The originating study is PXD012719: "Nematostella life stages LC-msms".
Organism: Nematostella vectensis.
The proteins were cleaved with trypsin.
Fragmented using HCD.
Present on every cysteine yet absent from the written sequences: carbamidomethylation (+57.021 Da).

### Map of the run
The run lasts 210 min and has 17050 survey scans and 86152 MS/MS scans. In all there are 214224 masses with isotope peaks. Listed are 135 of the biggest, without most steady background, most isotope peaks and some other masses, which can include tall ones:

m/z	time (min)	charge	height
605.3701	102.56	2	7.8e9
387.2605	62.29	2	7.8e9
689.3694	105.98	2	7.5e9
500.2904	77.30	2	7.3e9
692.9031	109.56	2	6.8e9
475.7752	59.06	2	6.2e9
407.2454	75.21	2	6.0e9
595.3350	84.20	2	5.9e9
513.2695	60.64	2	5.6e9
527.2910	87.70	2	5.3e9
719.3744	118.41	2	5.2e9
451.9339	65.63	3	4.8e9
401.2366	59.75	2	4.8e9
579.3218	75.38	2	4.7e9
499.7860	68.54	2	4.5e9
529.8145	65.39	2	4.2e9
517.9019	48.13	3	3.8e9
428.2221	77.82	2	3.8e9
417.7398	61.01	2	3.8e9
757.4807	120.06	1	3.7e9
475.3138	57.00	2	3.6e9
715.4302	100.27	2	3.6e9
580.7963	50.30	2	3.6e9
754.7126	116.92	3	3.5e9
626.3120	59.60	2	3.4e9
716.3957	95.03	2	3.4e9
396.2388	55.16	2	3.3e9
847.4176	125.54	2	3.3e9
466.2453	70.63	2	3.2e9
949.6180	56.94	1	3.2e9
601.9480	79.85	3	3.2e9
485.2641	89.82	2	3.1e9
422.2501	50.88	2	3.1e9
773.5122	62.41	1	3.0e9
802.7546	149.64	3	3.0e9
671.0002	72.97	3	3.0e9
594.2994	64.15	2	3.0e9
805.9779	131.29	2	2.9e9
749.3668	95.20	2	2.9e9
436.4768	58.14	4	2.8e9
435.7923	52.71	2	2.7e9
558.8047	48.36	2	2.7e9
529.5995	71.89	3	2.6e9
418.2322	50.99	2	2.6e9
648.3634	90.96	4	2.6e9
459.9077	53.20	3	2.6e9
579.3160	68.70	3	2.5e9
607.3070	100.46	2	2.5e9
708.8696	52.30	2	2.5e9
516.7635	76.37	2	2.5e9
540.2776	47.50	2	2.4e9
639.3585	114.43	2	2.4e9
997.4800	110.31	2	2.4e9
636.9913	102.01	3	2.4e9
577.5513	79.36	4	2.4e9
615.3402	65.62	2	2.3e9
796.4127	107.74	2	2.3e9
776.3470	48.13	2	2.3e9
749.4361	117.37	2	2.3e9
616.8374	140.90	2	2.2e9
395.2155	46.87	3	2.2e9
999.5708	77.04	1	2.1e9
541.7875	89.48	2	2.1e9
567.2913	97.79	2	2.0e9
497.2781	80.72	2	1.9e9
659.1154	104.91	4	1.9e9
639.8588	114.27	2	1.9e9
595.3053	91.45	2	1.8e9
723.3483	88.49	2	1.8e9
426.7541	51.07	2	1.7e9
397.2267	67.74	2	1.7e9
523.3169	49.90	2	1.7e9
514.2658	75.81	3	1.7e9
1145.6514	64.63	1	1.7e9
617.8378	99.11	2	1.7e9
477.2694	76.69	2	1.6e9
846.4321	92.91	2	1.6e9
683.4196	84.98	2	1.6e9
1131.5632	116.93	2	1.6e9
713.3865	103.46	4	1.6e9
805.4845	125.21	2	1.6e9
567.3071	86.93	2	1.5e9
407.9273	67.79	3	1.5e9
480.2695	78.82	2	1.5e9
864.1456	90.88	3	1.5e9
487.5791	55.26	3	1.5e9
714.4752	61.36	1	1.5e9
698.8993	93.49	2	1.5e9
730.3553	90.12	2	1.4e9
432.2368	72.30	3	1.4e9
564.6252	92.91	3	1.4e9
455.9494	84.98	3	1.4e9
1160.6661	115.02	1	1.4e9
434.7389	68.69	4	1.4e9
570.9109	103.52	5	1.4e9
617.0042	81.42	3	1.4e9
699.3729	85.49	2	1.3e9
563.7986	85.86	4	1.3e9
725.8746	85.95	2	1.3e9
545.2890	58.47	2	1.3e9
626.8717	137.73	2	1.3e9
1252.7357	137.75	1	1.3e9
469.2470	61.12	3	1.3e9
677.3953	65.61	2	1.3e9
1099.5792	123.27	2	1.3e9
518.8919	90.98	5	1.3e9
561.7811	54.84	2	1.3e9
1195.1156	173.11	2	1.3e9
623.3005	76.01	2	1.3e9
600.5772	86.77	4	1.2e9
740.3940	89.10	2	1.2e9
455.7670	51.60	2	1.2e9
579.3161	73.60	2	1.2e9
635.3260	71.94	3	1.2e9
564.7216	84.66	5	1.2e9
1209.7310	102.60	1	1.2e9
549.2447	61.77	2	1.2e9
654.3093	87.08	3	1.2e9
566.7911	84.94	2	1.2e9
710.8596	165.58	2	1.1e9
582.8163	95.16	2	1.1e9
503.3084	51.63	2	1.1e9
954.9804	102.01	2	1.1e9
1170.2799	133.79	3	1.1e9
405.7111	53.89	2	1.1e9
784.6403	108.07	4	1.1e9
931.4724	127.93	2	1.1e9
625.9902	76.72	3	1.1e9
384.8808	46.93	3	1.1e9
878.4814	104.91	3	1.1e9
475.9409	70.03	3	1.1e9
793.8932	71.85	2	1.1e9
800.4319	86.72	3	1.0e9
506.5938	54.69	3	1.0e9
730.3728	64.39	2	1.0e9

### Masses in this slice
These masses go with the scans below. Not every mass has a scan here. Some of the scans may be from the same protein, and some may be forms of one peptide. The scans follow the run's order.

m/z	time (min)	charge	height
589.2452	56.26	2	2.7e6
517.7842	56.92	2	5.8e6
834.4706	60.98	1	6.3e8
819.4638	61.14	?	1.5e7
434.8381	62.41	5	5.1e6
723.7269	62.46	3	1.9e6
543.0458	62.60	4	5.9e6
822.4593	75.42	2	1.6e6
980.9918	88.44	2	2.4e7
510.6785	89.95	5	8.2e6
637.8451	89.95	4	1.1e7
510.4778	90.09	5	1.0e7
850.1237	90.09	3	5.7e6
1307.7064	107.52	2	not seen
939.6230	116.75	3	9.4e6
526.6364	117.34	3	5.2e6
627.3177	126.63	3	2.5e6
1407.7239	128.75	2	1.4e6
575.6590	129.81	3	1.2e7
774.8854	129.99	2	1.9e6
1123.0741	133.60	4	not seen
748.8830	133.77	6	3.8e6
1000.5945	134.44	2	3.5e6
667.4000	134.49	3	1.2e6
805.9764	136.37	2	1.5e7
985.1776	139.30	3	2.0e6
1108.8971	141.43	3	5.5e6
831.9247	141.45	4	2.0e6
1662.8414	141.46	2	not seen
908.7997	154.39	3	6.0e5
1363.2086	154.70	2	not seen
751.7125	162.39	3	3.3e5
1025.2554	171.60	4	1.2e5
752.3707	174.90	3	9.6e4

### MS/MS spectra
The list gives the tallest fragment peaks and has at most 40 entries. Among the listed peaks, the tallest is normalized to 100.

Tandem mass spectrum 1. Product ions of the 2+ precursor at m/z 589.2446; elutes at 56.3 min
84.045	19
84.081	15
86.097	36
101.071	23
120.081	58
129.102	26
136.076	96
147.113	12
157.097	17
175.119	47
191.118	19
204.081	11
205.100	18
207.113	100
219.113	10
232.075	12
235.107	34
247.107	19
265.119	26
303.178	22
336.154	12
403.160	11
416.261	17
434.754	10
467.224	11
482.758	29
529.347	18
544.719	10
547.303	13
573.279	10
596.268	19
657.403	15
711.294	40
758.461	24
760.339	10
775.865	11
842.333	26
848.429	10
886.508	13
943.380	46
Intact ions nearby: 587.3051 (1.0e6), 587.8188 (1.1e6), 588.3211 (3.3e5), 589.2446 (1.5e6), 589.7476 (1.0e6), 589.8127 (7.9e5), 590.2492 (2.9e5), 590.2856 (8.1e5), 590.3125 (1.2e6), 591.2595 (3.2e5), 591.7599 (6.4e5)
What each peak is: 175.119 y1 +R; 467.224 y3 +YE; 596.268 y4 +E; 711.294 y5 +D; 842.333 y6 +M; 943.380 y7 +T; 235.107 b2 +AY; 336.154 b3 +T; 544.719 y8-H2O++; 207.113 a2; 247.107 int(YT-H2O); 265.119 int(YT); 84.045 imm(E-H2O); 136.076 imm(Y)
Best match: AYTMDEYER [0.99]
From: Uncharacterized protein (NEMVEDRAFT_v1g235305, A7SDG1)

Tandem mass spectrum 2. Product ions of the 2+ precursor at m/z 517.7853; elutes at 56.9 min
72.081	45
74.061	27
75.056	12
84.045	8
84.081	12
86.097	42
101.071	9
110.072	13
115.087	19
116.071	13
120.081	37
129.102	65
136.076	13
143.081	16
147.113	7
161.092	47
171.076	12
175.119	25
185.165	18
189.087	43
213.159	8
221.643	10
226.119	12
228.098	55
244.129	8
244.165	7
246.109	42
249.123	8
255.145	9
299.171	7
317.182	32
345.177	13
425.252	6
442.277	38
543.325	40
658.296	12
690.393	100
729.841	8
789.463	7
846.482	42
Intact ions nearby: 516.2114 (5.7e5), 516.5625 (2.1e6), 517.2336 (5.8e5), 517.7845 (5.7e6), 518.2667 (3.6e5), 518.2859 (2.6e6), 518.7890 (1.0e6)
What each peak is: 175.119 y1 +R; 442.277 y4 +PVA; 543.325 y5 +T; 690.393 y6 +F; 789.463 y7 +V; 846.482 y8 +G; 189.087 b2 +TS; 246.109 b3 +G; 345.177 b4 +V; 425.252 y4-NH3; 171.076 b2-H2O; 228.098 b3-H2O; 74.061 a1; 161.092 a2; 317.182 a4; 226.119 int(SGV-H2O); 244.129 int(SGV); 249.123 int(FT); 72.081 imm(V); 120.081 imm(F)
Best match: TSGVFTPVAR [0.99]
From: Uncharacterized protein (NEMVEDRAFT_v1g235305, A7SDG1)

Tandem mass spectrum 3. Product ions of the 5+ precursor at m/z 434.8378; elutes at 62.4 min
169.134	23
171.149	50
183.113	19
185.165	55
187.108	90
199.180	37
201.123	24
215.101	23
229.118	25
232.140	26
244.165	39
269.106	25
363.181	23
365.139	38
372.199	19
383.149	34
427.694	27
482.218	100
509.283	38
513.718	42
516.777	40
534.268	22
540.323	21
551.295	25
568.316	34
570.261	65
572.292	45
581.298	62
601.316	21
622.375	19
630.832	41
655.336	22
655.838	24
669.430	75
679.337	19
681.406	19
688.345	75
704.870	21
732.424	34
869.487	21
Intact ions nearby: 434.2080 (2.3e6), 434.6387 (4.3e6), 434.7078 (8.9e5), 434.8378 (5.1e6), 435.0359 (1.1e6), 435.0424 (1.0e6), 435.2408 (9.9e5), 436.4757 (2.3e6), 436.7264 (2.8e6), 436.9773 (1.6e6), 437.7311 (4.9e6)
What each peak is: 732.424 y6; 869.487 y7 +H; 516.777 y8++ +Y; 581.298 y9++ +E; 630.832 y10++ +V; 688.345 y11++ +D; 372.199 b3 +NTR; 568.316 b5 +PV; 681.406 b6 +L; 572.292 y9-H2O++; 679.337 y11-H2O++; 551.295 b5-NH3; 540.323 a5
Best match: NTRPVLLDVEYHTDKLQK with an M+1 precursor [0.99]
From: Uncharacterized protein (NEMVEDRAFT_v1g235305, A7SDG1)

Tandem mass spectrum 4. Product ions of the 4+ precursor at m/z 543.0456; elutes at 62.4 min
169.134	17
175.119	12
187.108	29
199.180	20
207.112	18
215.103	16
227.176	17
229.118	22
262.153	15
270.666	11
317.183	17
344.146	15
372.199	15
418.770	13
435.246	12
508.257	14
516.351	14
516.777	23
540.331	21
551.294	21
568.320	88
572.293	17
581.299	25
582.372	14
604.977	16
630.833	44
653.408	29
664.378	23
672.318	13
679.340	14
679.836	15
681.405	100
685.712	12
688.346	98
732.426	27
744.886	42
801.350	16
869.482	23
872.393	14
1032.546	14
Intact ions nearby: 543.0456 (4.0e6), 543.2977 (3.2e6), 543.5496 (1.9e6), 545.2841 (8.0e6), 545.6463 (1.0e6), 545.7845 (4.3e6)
What each peak is: 516.351 y4; 732.426 y6 +TD; 869.482 y7 +H; 435.246 y7++; 1032.546 y8 +Y; 516.777 y8++; 581.299 y9++ +E; 630.833 y10++ +V; 688.346 y11++ +D; 744.886 y12++ +L; 685.712 y17+++; 372.199 b3 +NTR; 568.320 b5 +PV; 681.405 b6 +L; 572.293 y9-H2O++; 679.340 y11-H2O++; 679.836 y11-NH3++; 551.294 b5-NH3; 664.378 b6-NH3; 653.408 a6; 187.108 int(DV-CO); 199.180 int(LL-CO); 215.103 int(DV); 227.176 int(LL); 229.118 int(LD); 344.146 int(DVE)
Best match: NTRPVLLDVEYHTDKLQK [0.99]
From: Uncharacterized protein (NEMVEDRAFT_v1g235305, A7SDG1)

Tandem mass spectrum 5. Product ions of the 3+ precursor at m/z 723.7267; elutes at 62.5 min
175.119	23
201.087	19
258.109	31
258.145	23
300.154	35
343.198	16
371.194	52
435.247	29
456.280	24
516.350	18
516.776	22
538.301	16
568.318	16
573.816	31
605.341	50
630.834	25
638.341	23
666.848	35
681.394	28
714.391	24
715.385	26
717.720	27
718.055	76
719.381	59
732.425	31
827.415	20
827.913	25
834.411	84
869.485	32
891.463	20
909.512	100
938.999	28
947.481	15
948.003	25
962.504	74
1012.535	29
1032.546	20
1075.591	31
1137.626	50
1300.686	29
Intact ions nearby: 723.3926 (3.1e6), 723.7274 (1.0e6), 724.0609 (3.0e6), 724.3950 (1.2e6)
Same neutral mass as scan 4, in a different charge state and at about the same time. The peaks in common include that scan's b5, y4, y6, y7, y7++, y8, y8++ and y10++.
What each peak is: 516.350 y4; 732.425 y6 +TD; 869.485 y7 +H; 435.247 y7++; 1032.546 y8 +Y; 516.776 y8++; 630.834 y10++ +VE; 568.318 b5; 909.512 b8 +LLD; 1137.626 b10 +VE; 1300.686 b11 +Y; 719.381 b12++ +H; 827.415 b14++ +TD; 891.463 b15++ +K; 948.003 b16++ +L; 258.145 y2-NH3; 938.999 b16-H2O++; 717.720 parent-H2O+++; 718.055 parent-NH3+++; 827.913 b14++ M+1
Best match: NTRPVLLDVEYHTDKLQK [0.99]
From: Uncharacterized protein (NEMVEDRAFT_v1g235305, A7SDG1)

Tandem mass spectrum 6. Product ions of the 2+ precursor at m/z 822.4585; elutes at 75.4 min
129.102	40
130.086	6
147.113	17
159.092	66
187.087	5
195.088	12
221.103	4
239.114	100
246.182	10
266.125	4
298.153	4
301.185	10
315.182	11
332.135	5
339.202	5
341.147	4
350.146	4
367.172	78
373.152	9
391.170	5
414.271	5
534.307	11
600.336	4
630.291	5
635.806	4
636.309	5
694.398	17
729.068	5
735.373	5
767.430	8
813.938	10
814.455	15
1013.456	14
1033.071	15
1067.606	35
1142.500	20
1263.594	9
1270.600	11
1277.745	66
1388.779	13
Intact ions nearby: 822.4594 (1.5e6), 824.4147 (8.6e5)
What each peak is: 147.113 y1 +K; 301.185 y3 +GP; 414.271 y4 +I; 600.336 y6 +GE; 1067.606 y11; 534.307 y11++; 1277.745 y13 +PL; 239.114 b2 +TH; 367.172 b3 +Q; 129.102 y1-H2O; 130.086 y1-NH3; 1388.779 y14-NH3; 694.398 y14-H2O++; 221.103 b2-H2O; 350.146 b3-NH3; 813.938 parent-NH3++; 266.125 int(HQ); 339.202 int(QPL)
Best match: THQPLPGVTIGEIGPK [0.99]
From: Acyl-coenzyme A oxidase (NEMVEDRAFT_v1g170851, A7SI32)
Probably co-isolated: DAWKEYDSCELVK (2+), giving 246.182 y2; 373.152 b3; 630.291 b5; 735.373 y6; 1013.456 y8; 1142.500 y9; 1270.600 y10

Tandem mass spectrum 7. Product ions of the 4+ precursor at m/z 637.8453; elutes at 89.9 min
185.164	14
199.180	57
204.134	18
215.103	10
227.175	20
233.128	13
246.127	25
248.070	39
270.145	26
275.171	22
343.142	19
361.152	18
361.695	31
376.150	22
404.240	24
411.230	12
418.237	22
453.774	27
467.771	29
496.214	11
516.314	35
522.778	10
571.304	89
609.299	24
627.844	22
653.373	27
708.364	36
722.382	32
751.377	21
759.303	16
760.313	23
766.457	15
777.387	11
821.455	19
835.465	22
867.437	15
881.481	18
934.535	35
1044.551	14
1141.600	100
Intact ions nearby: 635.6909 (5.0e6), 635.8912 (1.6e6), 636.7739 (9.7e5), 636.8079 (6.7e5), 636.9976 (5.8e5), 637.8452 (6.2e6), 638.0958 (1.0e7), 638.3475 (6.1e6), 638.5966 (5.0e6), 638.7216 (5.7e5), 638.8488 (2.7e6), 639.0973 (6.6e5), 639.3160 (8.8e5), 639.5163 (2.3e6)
What each peak is: 204.134 y2 +GK; 275.171 y3 +A; 516.314 y6 +GAI; 653.373 y7 +H; 766.457 y8 +L; 881.481 y9 +D; 1044.551 y10 +Y; 522.778 y10++; 1141.600 y11 +P; 571.304 y11++; 627.844 y12++ +L; 751.377 y14++ +SC; 227.175 b2 +LI; 722.382 b6; 361.695 b6++; 835.465 b7 +I; 418.237 b7++; 934.535 b8 +V; 467.771 b8++; 199.180 a2; 248.070 int(SC); 343.142 int(ISC-H2O); 361.152 int(ISC); 376.150 int(PYD); 496.214 int(KDHD)
Best match: LIKDHDIVISCLPYDLHGAIAGK [0.99]
From: Uncharacterized protein (NEMVEDRAFT_v1g235305, A7SDG1)

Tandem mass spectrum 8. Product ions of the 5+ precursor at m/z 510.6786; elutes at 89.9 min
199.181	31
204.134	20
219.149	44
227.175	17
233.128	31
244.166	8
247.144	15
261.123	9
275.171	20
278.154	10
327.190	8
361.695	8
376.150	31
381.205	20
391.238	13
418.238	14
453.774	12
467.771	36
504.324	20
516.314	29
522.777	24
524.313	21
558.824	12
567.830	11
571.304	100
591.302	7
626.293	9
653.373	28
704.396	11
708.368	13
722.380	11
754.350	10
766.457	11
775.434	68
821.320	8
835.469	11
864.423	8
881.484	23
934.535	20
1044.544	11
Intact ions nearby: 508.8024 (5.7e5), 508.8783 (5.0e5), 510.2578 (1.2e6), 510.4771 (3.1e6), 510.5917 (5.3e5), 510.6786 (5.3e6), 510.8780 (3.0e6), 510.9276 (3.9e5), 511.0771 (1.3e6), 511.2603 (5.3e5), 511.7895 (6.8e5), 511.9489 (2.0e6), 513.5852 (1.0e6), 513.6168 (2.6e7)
What each peak is: 204.134 y2 +GK; 275.171 y3 +A; 516.314 y6 +GAI; 653.373 y7 +H; 327.190 y7++; 766.457 y8 +L; 881.484 y9 +D; 1044.544 y10 +Y; 522.777 y10++; 571.304 y11++ +P; 381.205 y11+++; 227.175 b2 +LI; 722.380 b6; 361.695 b6++; 835.469 b7 +I; 418.238 b7++; 934.535 b8 +V; 467.771 b8++; 524.313 b9++ +I; 567.830 b10++ +S; 558.824 b10-H2O++; 199.181 a2; 233.128 int(PY-CO); 261.123 int(PY); 376.150 int(PYD); 626.293 int(PYDLH)
Best match: LIKDHDIVISCLPYDLHGAIAGK with an M+1 precursor [0.99]
From: Uncharacterized protein (NEMVEDRAFT_v1g235305, A7SDG1)

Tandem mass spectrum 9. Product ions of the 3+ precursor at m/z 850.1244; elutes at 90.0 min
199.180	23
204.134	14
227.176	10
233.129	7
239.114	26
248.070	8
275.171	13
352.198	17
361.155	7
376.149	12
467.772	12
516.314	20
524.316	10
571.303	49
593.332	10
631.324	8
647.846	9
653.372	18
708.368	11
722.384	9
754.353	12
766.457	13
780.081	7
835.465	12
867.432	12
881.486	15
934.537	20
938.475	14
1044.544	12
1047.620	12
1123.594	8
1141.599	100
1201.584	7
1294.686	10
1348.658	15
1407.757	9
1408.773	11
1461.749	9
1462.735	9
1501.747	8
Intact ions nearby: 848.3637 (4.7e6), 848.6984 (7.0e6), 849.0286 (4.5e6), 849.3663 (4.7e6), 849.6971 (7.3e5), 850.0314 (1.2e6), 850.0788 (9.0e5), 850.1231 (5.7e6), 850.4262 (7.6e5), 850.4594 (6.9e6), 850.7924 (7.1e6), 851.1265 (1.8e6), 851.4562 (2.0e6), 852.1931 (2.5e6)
Same neutral mass as scan 7, in a different charge state and at about the same time. Shared peaks include that scan's y3, y6, y7, y8, y9, y10, y11 and y11++.
What each peak is: 204.134 y2 +GK; 275.171 y3 +A; 516.314 y6 +GAI; 653.372 y7 +H; 766.457 y8 +L; 881.486 y9 +D; 1044.544 y10 +Y; 1141.599 y11 +P; 571.303 y11++; 1501.747 y14 +SCL; 227.176 b2 +LI; 722.384 b6; 835.465 b7 +I; 934.537 b8 +V; 467.772 b8++; 1047.620 b9 +I; 524.316 b9++; 1294.686 b11 +SC; 647.846 b11++; 1407.757 b12 +L; 1123.594 y11-H2O; 199.180 a2; 248.070 int(SC); 361.155 int(ISC); 376.149 int(PYD)
Best match: LIKDHDIVISCLPYDLHGAIAGK [0.99]
From: Uncharacterized protein (NEMVEDRAFT_v1g235305, A7SDG1)
Probably co-isolated: THLFDVNIEGGPCLK (2+), giving 239.114 b2; 352.198 b3; 631.324 y6; 1201.584 y11; 1348.658 y12; 1461.749 y13

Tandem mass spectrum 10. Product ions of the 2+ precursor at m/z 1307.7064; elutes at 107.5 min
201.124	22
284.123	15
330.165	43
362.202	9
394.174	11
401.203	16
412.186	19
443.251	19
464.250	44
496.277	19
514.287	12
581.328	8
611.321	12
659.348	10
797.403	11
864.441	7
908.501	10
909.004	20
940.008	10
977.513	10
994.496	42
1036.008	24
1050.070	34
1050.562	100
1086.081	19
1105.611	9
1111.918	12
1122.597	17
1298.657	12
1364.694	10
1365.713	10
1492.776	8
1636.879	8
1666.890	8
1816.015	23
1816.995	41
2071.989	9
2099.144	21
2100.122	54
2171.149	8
What each peak is: 464.250 y4; 611.321 y5 +F; 994.496 y9; 1122.597 y10 +K; 1492.776 y13 +QEI; 1816.015 y16 +PLL; 908.501 y16++; 2099.144 y19 +PGE; 1050.070 y19++; 201.124 b2 +TV; 330.165 b3 +E; 443.251 b4 +I; 514.287 b5 +A; 797.403 b8 +PGE; 1816.995 b17; 909.004 b17++; 496.277 b5-H2O; 284.123 int(PGE); 581.328 int(PLLQE)
Best match: TVEIAPGEPLLQEIKPTGQFPGYK with an M+2 precursor [0.90]; else TVEIAPGEPLLQ[+0.9840]EIKPTGQFPGYK with an M+1 precursor [0.05]
From: Uncharacterized protein (NEMVEDRAFT_v1g235305, A7SDG1)

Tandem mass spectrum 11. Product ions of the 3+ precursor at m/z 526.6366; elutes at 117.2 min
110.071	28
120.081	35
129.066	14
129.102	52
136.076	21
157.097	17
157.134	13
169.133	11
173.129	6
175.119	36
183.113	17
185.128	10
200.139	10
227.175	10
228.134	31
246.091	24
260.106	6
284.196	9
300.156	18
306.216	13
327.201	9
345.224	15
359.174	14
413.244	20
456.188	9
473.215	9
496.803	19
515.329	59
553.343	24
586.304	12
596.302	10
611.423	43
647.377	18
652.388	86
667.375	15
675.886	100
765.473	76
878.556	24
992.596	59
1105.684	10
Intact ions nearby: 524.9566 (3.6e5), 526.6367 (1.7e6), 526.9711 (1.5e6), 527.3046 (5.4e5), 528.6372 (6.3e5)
What each peak is: 175.119 y1 +R; 345.224 y3 +GL; 515.329 y5 +GL; 652.388 y6 +H; 765.473 y7 +L; 878.556 y8 +I; 992.596 y9 +N; 496.803 y9++; 1105.684 y10 +I; 553.343 y10++; 647.377 y12++ +GM; 675.886 y13++ +G; 129.066 b2 +AG; 228.134 b3 +V; 473.215 b6 +GGM; 586.304 b7 +I; 667.375 y13-NH3++; 200.139 a3; 129.102 int(GV-CO); 157.097 int(GV); 227.175 int(IL); 246.091 int(GGM); 284.196 int(LGL); 359.174 int(MIN); 110.071 imm(H)
Best match: AGVGGMINILHGLGLR [0.99]
From: Uncharacterized protein (NEMVEDRAFT_v1g235305, A7SDG1)

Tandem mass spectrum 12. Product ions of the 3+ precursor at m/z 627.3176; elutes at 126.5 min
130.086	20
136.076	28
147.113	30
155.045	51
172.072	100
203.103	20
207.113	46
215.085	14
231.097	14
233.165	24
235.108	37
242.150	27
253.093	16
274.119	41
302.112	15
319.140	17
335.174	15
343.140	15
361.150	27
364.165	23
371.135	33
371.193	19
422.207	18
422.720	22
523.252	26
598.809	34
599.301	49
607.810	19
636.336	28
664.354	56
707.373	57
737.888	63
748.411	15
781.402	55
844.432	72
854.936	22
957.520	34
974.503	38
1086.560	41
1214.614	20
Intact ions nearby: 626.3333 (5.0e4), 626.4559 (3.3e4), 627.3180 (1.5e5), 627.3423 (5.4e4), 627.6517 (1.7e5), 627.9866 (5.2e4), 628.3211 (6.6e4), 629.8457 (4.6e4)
What each peak is: 147.113 y1 +K; 335.174 y3 +GM; 422.207 y4 +S; 523.252 y5 +T; 636.336 y6 +L; 707.373 y7 +A; 844.432 y8 +H; 422.720 y8++; 957.520 y9 +L; 1086.560 y10 +E; 1214.614 y11 +Q; 607.810 y11++; 664.354 y12++ +L; 737.888 y13++ +F; 781.402 y14++ +S; 854.936 y15++ +F; 172.072 b2 +GN; 319.140 b3 +F; 130.086 y1-NH3; 598.809 y11-H2O++; 599.301 y11-NH3++; 155.045 b2-NH3; 302.112 b3-NH3; 207.113 int(FS-CO); 235.108 int(FS); 242.150 int(LQ); 371.193 int(LQE)
Best match: GNFSFLQELHALTSGMK [0.99]
From: Acyl-coenzyme A oxidase (NEMVEDRAFT_v1g170851, A7SI32)

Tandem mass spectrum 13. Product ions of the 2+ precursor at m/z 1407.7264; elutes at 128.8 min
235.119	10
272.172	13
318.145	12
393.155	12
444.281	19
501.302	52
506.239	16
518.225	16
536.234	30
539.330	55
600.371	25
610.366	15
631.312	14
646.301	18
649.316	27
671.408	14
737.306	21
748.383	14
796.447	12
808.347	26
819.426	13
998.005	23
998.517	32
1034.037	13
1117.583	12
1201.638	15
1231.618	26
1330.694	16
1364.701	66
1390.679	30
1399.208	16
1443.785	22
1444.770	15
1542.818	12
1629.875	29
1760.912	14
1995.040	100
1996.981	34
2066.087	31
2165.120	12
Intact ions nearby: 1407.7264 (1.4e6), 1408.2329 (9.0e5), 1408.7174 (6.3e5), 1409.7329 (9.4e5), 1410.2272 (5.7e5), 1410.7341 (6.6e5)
What each peak is: 272.172 y2 +PR; 539.330 y5 +PGL; 610.366 y6 +A; 796.447 y7 +W; 1117.583 y10 +GTY; 1231.618 y11 +N; 1330.694 y12 +V; 1443.785 y13 +L; 1542.818 y14 +V; 1629.875 y15 +S; 1760.912 y16 +M; 1995.040 y18 +PH; 998.005 y18++; 2066.087 y19 +A; 2165.120 y20 +V; 536.234 b5; 649.316 b6 +I; 748.383 b7 +V; 819.426 b8 +A; 318.145 b3-H2O; 518.225 b5-H2O; 631.312 b6-H2O; 235.119 int(PH)
Best match: STFAEIVAPHMSVLVNGTYWAPGLPR with an M+1 precursor [0.99]
From: Uncharacterized protein (NEMVEDRAFT_v1g235305, A7SDG1)

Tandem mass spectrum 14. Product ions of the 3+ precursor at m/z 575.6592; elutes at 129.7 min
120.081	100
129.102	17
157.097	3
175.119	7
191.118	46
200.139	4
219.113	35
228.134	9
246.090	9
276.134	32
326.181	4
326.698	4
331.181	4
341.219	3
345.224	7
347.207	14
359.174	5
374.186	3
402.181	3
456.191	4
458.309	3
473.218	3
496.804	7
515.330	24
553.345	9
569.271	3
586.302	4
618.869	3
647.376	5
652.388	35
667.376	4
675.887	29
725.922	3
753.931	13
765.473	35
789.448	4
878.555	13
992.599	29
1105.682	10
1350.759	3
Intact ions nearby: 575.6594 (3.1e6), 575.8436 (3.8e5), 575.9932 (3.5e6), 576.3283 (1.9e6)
Relative to scan 11, this peptide measures about 147.07 Da heavier. The peaks in common include that scan's y7, y8, y9, y9++, y10, y10++, y12++ and y13++. Moved by the same mass: scan 11's b2 to 276.134 (b3 here).
What each peak is: 175.119 y1 +R; 345.224 y3 +GL; 458.309 y4 +L; 515.330 y5 +G; 652.388 y6 +H; 326.698 y6++; 765.473 y7 +L; 878.555 y8 +I; 992.599 y9 +N; 496.804 y9++; 1105.682 y10 +I; 553.345 y10++; 618.869 y11++ +M; 647.376 y12++ +G; 1350.759 y13 +G; 675.887 y13++; 753.931 y15++ +GV; 789.448 y16++ +A; 219.113 b2 +FA; 276.134 b3 +G; 667.376 y13-NH3++; 191.118 a2; 129.102 int(GV-CO); 157.097 int(GV); 200.139 int(IN-CO); 228.134 int(IN); 246.090 int(GGM); 341.219 int(INI); 359.174 int(MIN); 120.081 imm(F)
Best match: FAGVGGMINILHGLGLR [0.99]
From: Uncharacterized protein (NEMVEDRAFT_v1g235305, A7SDG1)

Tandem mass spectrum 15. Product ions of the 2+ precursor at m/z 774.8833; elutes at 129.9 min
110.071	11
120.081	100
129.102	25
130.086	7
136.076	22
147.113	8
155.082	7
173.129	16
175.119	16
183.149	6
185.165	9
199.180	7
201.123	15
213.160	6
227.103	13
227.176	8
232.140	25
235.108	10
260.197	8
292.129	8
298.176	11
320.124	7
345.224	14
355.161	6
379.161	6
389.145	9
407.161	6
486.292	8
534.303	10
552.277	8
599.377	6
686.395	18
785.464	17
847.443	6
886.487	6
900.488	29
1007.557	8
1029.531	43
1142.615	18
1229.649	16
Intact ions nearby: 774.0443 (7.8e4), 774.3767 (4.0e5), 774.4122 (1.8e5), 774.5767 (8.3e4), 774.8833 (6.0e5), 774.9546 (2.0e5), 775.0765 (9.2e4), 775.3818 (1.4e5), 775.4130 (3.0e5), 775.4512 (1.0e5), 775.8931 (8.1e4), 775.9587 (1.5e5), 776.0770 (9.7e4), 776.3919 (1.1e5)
What each peak is: none
Best match: none found

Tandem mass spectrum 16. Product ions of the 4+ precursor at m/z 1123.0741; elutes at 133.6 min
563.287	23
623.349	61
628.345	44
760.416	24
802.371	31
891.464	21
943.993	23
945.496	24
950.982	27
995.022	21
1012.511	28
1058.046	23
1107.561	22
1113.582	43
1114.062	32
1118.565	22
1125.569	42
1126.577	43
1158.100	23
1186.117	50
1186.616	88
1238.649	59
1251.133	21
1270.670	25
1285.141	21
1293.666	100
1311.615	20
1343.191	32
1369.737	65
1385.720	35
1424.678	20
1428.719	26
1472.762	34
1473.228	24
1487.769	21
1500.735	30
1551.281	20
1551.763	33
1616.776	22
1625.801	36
What each peak is: 623.349 y5; 760.416 y6 +H; 1369.737 y11; 943.993 y15++; 1058.046 y17++ +EV; 1186.117 y20++ +GAQ; 1293.666 y22++ +SQ; 1343.191 y23++ +V; 1428.719 y25++ +GN; 1500.735 y27++ +GS; 1551.281 y28++ +T; 891.464 b8; 1125.569 b10 +SF; 563.287 b10++; 1238.649 b11 +I; 1385.720 b12 +F; 950.982 b18++; 628.345 y10-NH3++; 1113.582 y18-NH3++; 1285.141 y22-NH3++; 1107.561 b10-H2O; 1114.062 b22-NH3++; 1126.577 b10 M+1; 1186.616 y20++ M+1
Best match: LPEHFGPLSFIFTGSGNVSQGAQEVFQELPHLYVHPHELK with an M+3 precursor [0.90]
From: Uncharacterized protein (NEMVEDRAFT_v1g235305, A7SDG1)

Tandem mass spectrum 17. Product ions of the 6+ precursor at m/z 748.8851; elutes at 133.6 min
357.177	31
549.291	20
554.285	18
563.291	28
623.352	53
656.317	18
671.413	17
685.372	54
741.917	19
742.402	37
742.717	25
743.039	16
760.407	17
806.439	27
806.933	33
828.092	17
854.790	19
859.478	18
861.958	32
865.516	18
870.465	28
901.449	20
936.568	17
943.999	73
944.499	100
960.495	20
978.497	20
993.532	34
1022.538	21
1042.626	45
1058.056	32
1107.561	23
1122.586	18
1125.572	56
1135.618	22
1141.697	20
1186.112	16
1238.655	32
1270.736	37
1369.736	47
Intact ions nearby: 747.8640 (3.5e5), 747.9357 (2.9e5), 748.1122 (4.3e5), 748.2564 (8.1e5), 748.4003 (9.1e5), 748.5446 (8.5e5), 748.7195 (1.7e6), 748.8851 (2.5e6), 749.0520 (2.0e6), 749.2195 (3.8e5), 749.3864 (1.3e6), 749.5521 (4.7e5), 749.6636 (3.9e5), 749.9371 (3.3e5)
What each peak is: 623.352 y5; 760.407 y6 +H; 859.478 y7 +V; 1022.538 y8 +Y; 1135.618 y9 +L; 1369.736 y11 +PH; 685.372 y11++; 741.917 y12++ +L; 806.439 y13++ +E; 870.465 y14++ +Q; 943.999 y15++ +F; 993.532 y16++ +V; 1058.056 y17++ +E; 1186.112 y20++ +GAQ; 978.497 b9; 1125.572 b10 +F; 563.291 b10++; 1238.655 b11 +I; 901.449 b17++; 742.402 y6-H2O; 861.958 y14-NH3++; 960.495 b9-H2O; 1107.561 b10-H2O; 554.285 b10-H2O++; 357.177 int(QEV); 806.933 y13++ M+1; 944.499 y15++ M+1
Best match: LPEHFGPLSFIFTGSGNVSQGAQEVFQELPHLYVHPHELK with an M+2 precursor [0.85]; else another sequence or form [0.15]
From: Uncharacterized protein (NEMVEDRAFT_v1g235305, A7SDG1)

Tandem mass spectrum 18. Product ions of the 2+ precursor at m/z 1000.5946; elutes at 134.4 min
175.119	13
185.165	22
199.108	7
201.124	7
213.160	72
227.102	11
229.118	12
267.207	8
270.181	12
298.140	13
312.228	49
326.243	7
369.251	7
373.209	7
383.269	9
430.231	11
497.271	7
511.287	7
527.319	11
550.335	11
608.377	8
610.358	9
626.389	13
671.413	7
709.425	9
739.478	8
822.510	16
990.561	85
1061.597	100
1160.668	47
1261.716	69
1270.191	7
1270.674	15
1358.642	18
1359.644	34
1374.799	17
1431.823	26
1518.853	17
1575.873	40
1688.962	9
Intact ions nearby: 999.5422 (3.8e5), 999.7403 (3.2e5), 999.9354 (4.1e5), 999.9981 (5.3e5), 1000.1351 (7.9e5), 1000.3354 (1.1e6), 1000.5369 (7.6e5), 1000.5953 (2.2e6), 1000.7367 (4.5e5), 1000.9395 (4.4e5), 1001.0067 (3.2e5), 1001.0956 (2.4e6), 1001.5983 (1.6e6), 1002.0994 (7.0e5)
What each peak is: 175.119 y1 +R; 550.335 y4 +YLV; 990.561 y8; 1061.597 y9 +A; 1160.668 y10 +V; 1261.716 y11 +T; 1374.799 y12 +L; 1431.823 y13 +G; 1518.853 y14 +S; 1575.873 y15 +G; 1688.962 y16 +L; 213.160 b2 +VL; 312.228 b3 +V; 626.389 b7; 739.478 b8 +L; 608.377 b7-H2O; 822.510 b9-H2O; 185.165 a2; 199.108 int(PT); 201.124 int(TV); 270.181 int(VLG); 326.243 int(LVL)
Best match: VLVLGSGLTVAPTIEYLVR [0.99]
From: Uncharacterized protein (NEMVEDRAFT_v1g235305, A7SDG1)

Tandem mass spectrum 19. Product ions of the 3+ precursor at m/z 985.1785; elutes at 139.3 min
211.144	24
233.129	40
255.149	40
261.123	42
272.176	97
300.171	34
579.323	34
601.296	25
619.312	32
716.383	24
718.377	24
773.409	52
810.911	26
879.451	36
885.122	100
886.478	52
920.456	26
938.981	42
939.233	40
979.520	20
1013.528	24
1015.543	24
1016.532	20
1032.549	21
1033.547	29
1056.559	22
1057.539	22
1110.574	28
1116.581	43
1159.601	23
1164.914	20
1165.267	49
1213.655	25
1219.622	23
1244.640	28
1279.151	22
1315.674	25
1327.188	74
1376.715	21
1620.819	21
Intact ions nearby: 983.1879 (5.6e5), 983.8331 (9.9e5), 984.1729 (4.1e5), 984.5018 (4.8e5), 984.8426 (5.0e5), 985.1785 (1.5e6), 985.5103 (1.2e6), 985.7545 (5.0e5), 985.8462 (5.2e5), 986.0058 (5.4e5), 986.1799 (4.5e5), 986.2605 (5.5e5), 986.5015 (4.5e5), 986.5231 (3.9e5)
What each peak is: 579.323 y5; 716.383 y6 +H; 773.409 y7 +G; 886.478 y8 +L; 1015.543 y9 +E; 1116.581 y10 +T; 1244.640 y11 +Q; 1315.674 y12 +A; 1620.819 y15 +GTF; 810.911 y15++; 1056.559 y19++; 1327.188 y24++; 885.122 y24+++; 300.171 b2 +WL; 1219.622 b10; 979.520 y18-NH3++; 1110.574 b20-NH3++; 272.176 a2; 211.144 int(LP)
Best match: WLPLAEMHQILGTFAQTELGHGTFVR with an M+1 precursor [0.90]
From: Acyl-coenzyme A oxidase (NEMVEDRAFT_v1g170851, A7SI32)

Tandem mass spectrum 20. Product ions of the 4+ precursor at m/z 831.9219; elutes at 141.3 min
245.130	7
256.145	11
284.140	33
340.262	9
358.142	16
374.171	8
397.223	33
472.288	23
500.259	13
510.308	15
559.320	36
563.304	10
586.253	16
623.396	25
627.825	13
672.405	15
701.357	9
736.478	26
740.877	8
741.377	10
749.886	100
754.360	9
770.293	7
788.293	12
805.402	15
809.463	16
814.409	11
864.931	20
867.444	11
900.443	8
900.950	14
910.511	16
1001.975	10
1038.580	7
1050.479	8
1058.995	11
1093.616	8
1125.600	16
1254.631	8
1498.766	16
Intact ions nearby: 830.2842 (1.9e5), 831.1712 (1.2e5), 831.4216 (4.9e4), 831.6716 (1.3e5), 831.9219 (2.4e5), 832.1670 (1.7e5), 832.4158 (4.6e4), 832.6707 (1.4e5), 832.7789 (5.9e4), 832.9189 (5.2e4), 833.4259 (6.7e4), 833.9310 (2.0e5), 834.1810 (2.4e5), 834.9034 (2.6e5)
What each peak is: 472.288 y4; 559.320 y5 +S; 672.405 y6 +L; 809.463 y7 +H; 910.511 y8 +T; 1038.580 y9 +Q; 1125.600 y10 +S; 563.304 y10++; 1254.631 y11 +E; 627.825 y11++; 701.357 y12++ +F; 1498.766 y13 +P; 749.886 y13++; 500.259 y13+++; 814.409 y14++ +E; 864.931 y15++ +T; 900.443 y16++ +A; 1058.995 y19++ +DSD; 340.262 b3 +LLL; 623.396 b5 +PW; 736.478 b6 +L; 1093.616 b9 +PEM; 740.877 y13-H2O++; 741.377 y13-NH3++; 805.402 y14-H2O++; 1050.479 y19-NH3++; 245.130 int(MI); 256.145 int(PW-CO); 284.140 int(PW); 358.142 int(PEM); 374.171 int(EPF); 397.223 int(LPW); 510.308 int(LLPW); 586.253 int(PEMID); 754.360 int(PWLPEM); 900.950 y16++ M+1
Best match: LLLPWLPEMIDSDATEPFESQTHLSPTVR with an M+2 precursor [0.99]
From: Uncharacterized protein (NEMVEDRAFT_v1g235305, A7SDG1)

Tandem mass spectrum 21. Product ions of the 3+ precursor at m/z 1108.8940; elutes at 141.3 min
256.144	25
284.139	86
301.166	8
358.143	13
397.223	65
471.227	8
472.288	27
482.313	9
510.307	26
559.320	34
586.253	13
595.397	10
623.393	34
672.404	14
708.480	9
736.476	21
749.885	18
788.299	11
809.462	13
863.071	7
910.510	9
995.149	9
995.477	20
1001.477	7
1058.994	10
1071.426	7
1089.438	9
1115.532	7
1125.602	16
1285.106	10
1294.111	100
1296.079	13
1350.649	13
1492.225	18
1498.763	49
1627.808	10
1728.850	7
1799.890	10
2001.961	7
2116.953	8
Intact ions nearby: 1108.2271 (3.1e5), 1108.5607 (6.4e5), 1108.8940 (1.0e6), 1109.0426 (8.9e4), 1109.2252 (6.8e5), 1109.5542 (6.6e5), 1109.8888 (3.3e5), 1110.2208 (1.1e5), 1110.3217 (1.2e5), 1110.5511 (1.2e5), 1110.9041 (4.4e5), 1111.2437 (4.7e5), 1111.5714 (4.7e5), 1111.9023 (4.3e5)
What each peak is: 472.288 y4; 559.320 y5 +S; 672.404 y6 +L; 809.462 y7 +H; 910.510 y8 +T; 1125.602 y10 +SQ; 1498.763 y13 +PFE; 749.885 y13++; 1627.808 y14 +E; 1728.850 y15 +T; 1799.890 y16 +A; 2001.961 y18 +SD; 1001.477 y18++; 1058.994 y19++ +D; 1115.532 y20++ +I; 1294.111 y23++ +PEM; 1350.649 y24++ +L; 995.149 y26+++ +PW; 623.393 b5; 736.476 b6 +L; 1285.106 y23-H2O++; 595.397 a5; 708.480 a6; 256.144 int(PW-CO); 284.139 int(PW); 358.143 int(PEM); 397.223 int(LPW); 471.227 int(LPEM); 510.307 int(LLPW); 586.253 int(PEMID); 995.477 y26+++ M+1
Best match: LLLPWLPEMIDSDATEPFESQTHLSPTVR with an M+2 precursor [0.99]
From: Uncharacterized protein (NEMVEDRAFT_v1g235305, A7SDG1)

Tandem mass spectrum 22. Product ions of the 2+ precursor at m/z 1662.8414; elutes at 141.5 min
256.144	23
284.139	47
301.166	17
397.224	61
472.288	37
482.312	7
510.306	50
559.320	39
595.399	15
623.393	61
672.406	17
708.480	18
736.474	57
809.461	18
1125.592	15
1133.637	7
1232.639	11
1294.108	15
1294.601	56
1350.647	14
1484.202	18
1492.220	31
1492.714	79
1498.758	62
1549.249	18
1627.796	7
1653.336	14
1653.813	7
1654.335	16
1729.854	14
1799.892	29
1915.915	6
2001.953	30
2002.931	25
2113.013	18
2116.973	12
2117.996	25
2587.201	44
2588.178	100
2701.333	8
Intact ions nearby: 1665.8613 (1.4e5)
What each peak is: 472.288 y4; 559.320 y5 +S; 672.406 y6 +L; 809.461 y7 +H; 1125.592 y10 +SQT; 1498.758 y13 +PFE; 1627.796 y14 +E; 1799.892 y16 +AT; 2001.953 y18 +SD; 2116.973 y19 +D; 2587.201 y23; 1294.108 y23++; 1350.647 y24++ +L; 1492.220 y26++ +PW; 623.393 b5; 736.474 b6 +L; 595.399 a5; 708.480 a6; 1653.336 parent-NH3++; 256.144 int(PW-CO); 284.139 int(PW); 397.224 int(LPW); 510.306 int(LLPW); 1294.601 y23++ M+1; 1492.714 y26++ M+1
Best match: LLLPWLPEMIDSDATEPFESQTHLSPTVR with an M+2 precursor [0.90]
From: Uncharacterized protein (NEMVEDRAFT_v1g235305, A7SDG1)

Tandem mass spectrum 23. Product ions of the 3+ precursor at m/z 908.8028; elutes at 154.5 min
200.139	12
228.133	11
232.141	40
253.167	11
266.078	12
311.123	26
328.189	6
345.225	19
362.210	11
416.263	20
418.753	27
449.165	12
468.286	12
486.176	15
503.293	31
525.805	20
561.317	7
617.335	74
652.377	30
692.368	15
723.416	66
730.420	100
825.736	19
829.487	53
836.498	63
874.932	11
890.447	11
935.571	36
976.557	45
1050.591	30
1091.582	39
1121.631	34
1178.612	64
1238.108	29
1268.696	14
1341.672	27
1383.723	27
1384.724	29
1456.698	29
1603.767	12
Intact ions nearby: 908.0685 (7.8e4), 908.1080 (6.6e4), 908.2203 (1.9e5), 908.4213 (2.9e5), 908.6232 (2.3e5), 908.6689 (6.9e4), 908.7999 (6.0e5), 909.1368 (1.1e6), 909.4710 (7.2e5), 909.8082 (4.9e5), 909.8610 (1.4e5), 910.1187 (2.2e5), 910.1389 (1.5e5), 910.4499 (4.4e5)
What each peak is: 232.141 y2 +GR; 345.225 y3 +L; 416.263 y4 +A; 503.293 y5 +S; 617.335 y6 +N; 730.420 y7 +L; 829.487 y8 +V; 976.557 y9 +F; 1091.582 y10 +D; 1178.612 y11 +S; 1341.672 y12 +Y; 1456.698 y13 +D; 1603.767 y14 +F; 652.377 b6; 723.416 b7 +A; 362.210 b7++; 836.498 b8 +L; 418.753 b8++; 935.571 b9 +V; 468.286 b9++; 1050.591 b10 +D; 525.805 b10++; 1121.631 b11 +A; 561.317 b11++; 1268.696 b12 +F; 1383.723 b13 +D; 692.368 b13++; 874.932 b16++ +YSD; 253.167 b2-NH3; 200.139 int(LN-CO); 228.133 int(LN); 328.189 int(LVD); 449.165 int(DAFD); 1384.724 b13 M+1
Best match: IRPDAVALVDAFDYSDFVLNSALGR [0.99]
From: Acyl-coenzyme A oxidase (NEMVEDRAFT_v1g170851, A7SI32)

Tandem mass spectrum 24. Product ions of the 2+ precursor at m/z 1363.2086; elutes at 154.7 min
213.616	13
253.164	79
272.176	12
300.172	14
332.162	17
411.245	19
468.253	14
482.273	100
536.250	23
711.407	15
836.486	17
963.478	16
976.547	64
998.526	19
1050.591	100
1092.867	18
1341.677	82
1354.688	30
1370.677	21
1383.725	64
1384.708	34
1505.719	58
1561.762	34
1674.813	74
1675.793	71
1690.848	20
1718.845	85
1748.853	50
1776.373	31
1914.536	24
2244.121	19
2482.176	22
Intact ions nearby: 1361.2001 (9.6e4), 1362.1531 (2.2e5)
What each peak is: 976.547 y9; 1341.677 y12 +YSD; 1674.813 y15 +AFD; 482.273 b4; 836.486 b8; 1050.591 b10 +VD; 1383.725 b13 +AFD; 1748.853 b16 +YSD; 253.164 b2-NH3
Best match: IRPDAVALVDAFDYSDFVLNSALGR with an M+1 precursor [0.60]; else another sequence or form [0.40]
From: Acyl-coenzyme A oxidase (NEMVEDRAFT_v1g170851, A7SI32), if the peptide is right

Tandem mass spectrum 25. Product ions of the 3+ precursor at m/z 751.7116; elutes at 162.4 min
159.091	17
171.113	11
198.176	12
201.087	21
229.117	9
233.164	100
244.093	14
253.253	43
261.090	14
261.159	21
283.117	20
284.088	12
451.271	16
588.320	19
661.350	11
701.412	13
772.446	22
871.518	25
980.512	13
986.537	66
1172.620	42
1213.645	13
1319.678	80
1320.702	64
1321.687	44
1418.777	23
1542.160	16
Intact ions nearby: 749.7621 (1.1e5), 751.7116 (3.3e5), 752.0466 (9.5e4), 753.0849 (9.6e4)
What each peak is: 451.271 y3 +YLR; 588.320 y4 +H; 701.412 y5 +L; 772.446 y6 +A; 871.518 y7 +V; 986.537 y8 +D; 1172.620 y9 +W; 1319.678 y10 +F; 1418.777 y11 +V; 261.159 b2 +LF; 233.164 a2; 171.113 int(AV); 201.087 int(EA); 159.091 imm(W)
Best match: LFGDEAEAVFWDVALHYLR with an M+2 precursor [0.99]
From: WD repeat-containing protein 11 (NEMVEDRAFT_v1g170678, A7SHF1)

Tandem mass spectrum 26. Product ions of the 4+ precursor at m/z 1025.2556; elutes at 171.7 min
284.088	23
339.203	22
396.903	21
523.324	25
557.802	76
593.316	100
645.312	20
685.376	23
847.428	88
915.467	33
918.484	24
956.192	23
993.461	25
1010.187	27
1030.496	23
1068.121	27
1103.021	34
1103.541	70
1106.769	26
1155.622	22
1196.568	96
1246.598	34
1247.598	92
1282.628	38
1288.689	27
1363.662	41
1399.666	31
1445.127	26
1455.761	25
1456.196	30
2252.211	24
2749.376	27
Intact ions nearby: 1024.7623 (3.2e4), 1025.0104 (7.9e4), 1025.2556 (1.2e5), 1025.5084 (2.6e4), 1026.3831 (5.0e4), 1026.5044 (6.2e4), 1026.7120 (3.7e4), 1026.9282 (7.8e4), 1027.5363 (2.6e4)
What each peak is: 1103.541 y19++; 1196.568 y20++ +W; 1282.628 y22++ +AT; 1399.666 y24++ +AY; 1456.196 y25++ +L; 847.428 b7; 557.802 b10++ +PGL; 593.316 b11++ +A; 685.376 b13++ +LA; 339.203 int(PGLA); 523.324 int(PGLALA)
Best match: SQQDKLFPGLALAYATWFAASGVYKEFLNQSEN[+0.9840]WSK with an M+2 precursor [0.30]; else SQQDKLFPGLALAYATWFAASGVYKEFLN[+0.9840]QSENWSK with an M+2 precursor [0.20]; else SQQDKLFPGLALAYATWFAASGVYKEFLNQ[+0.9840]SENWSK with an M+2 precursor [0.10]; else another sequence or form [0.40]
From: Acyl-coenzyme A oxidase (NEMVEDRAFT_v1g170851, A7SI32), if the peptide is right

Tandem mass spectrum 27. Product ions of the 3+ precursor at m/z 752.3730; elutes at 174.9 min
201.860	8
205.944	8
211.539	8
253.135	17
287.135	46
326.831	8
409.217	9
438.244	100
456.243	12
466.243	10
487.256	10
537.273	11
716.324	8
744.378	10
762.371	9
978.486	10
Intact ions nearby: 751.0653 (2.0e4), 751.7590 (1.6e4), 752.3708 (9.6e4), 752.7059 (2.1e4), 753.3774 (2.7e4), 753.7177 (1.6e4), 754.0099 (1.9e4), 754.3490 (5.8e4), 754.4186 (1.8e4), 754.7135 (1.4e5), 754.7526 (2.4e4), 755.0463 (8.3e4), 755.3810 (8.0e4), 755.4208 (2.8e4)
What each peak is: 409.217 y3 +SFR; 466.243 y4 +G; 537.273 y5 +A; 978.486 y9; 287.135 b3 +[+43.0058]-SVG; 487.256 b5 +VT; 744.378 b8 +VAS
Best match: [+43.0058]-SVGVTVASSVMSEAEQLAGSFR [0.40]; else another sequence or form [0.60]
From: Uncharacterized protein (NEMVEDRAFT_v1g235305, A7SDG1), if the peptide is right

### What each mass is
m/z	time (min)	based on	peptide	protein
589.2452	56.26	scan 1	AYTMDEYER	Uncharacterized protein (A7SDG1)
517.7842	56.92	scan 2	TSGVFTPVAR	Uncharacterized protein (A7SDG1)
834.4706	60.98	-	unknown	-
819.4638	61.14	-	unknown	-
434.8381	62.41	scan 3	NTRPVLLDVEYHTDKLQK with an M+1 precursor	Uncharacterized protein (A7SDG1)
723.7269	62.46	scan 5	NTRPVLLDVEYHTDKLQK	Uncharacterized protein (A7SDG1)
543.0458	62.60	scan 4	NTRPVLLDVEYHTDKLQK	Uncharacterized protein (A7SDG1)
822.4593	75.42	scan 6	THQPLPGVTIGEIGPK	Acyl-coenzyme A oxidase (A7SI32)
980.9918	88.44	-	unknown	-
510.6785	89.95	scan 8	LIKDHDIVISCLPYDLHGAIAGK with an M+1 precursor	Uncharacterized protein (A7SDG1)
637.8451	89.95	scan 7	LIKDHDIVISCLPYDLHGAIAGK	Uncharacterized protein (A7SDG1)
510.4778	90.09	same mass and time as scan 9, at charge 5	LIKDHDIVISCLPYDLHGAIAGK	Uncharacterized protein (A7SDG1)
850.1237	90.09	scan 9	LIKDHDIVISCLPYDLHGAIAGK	Uncharacterized protein (A7SDG1)
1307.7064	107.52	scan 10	TVEIAPGEPLLQEIKPTGQFPGYK with an M+2 precursor	Uncharacterized protein (A7SDG1)
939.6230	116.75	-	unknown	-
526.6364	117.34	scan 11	AGVGGMINILHGLGLR	Uncharacterized protein (A7SDG1)
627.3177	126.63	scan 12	GNFSFLQELHALTSGMK	Acyl-coenzyme A oxidase (A7SI32)
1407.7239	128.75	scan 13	STFAEIVAPHMSVLVNGTYWAPGLPR with an M+1 precursor	Uncharacterized protein (A7SDG1)
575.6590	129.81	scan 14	FAGVGGMINILHGLGLR	Uncharacterized protein (A7SDG1)
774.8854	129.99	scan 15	unknown	-
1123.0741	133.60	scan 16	LPEHFGPLSFIFTGSGNVSQGAQEVFQELPHLYVHPHELK with an M+3 precursor	Uncharacterized protein (A7SDG1)
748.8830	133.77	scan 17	LPEHFGPLSFIFTGSGNVSQGAQEVFQELPHLYVHPHELK with an M+2 precursor	Uncharacterized protein (A7SDG1)
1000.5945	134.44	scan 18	VLVLGSGLTVAPTIEYLVR	Uncharacterized protein (A7SDG1)
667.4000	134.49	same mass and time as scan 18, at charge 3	VLVLGSGLTVAPTIEYLVR	Uncharacterized protein (A7SDG1)
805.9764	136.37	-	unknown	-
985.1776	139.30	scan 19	WLPLAEMHQILGTFAQTELGHGTFVR with an M+1 precursor	Acyl-coenzyme A oxidase (A7SI32)
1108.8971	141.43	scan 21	LLLPWLPEMIDSDATEPFESQTHLSPTVR with an M+2 precursor	Uncharacterized protein (A7SDG1)
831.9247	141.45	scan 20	LLLPWLPEMIDSDATEPFESQTHLSPTVR with an M+2 precursor	Uncharacterized protein (A7SDG1)
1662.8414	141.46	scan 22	LLLPWLPEMIDSDATEPFESQTHLSPTVR with an M+2 precursor	Uncharacterized protein (A7SDG1)
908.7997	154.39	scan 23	IRPDAVALVDAFDYSDFVLNSALGR	Acyl-coenzyme A oxidase (A7SI32)
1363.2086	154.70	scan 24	IRPDAVALVDAFDYSDFVLNSALGR with an M+1 precursor (uncertain)	Acyl-coenzyme A oxidase (A7SI32), if the peptide is right
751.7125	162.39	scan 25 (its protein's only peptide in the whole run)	LFGDEAEAVFWDVALHYLR with an M+2 precursor	WD repeat-containing protein 11 (A7SHF1) (rests on one peptide)
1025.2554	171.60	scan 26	SQQDKLFPGLALAYATWFAASGVYKEFLNQSEN[+0.9840]WSK with an M+2 precursor (only a guess)	Acyl-coenzyme A oxidase (A7SI32), if the peptide is right
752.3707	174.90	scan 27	[+43.0058]-SVGVTVASSVMSEAEQLAGSFR (only a guess)	Uncharacterized protein (A7SDG1), if the peptide is right

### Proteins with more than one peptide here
- Scans 1, 2, 3, 4, 5, 7, 8, 9, 10, 11, 13, 14, 16, 17, 18, 20, 21 and 22: 11 peptides of Uncharacterized protein (NEMVEDRAFT_v1g235305, A7SDG1). These scans cover residues 41-49, 128-144, 185-224, 268-293, 392-420, 464-482, 507-547, 655-678 and 827-836 of its 860 residues. Scan 27 may belong here too.
- Scans 6, 12, 19 and 23: 4 peptides of Acyl-coenzyme A oxidase (NEMVEDRAFT_v1g170851, A7SI32). These scans cover residues 121-146, 212-227, 365-381 and 599-623 of its 662 residues. Scans 24 and 26 may belong here too.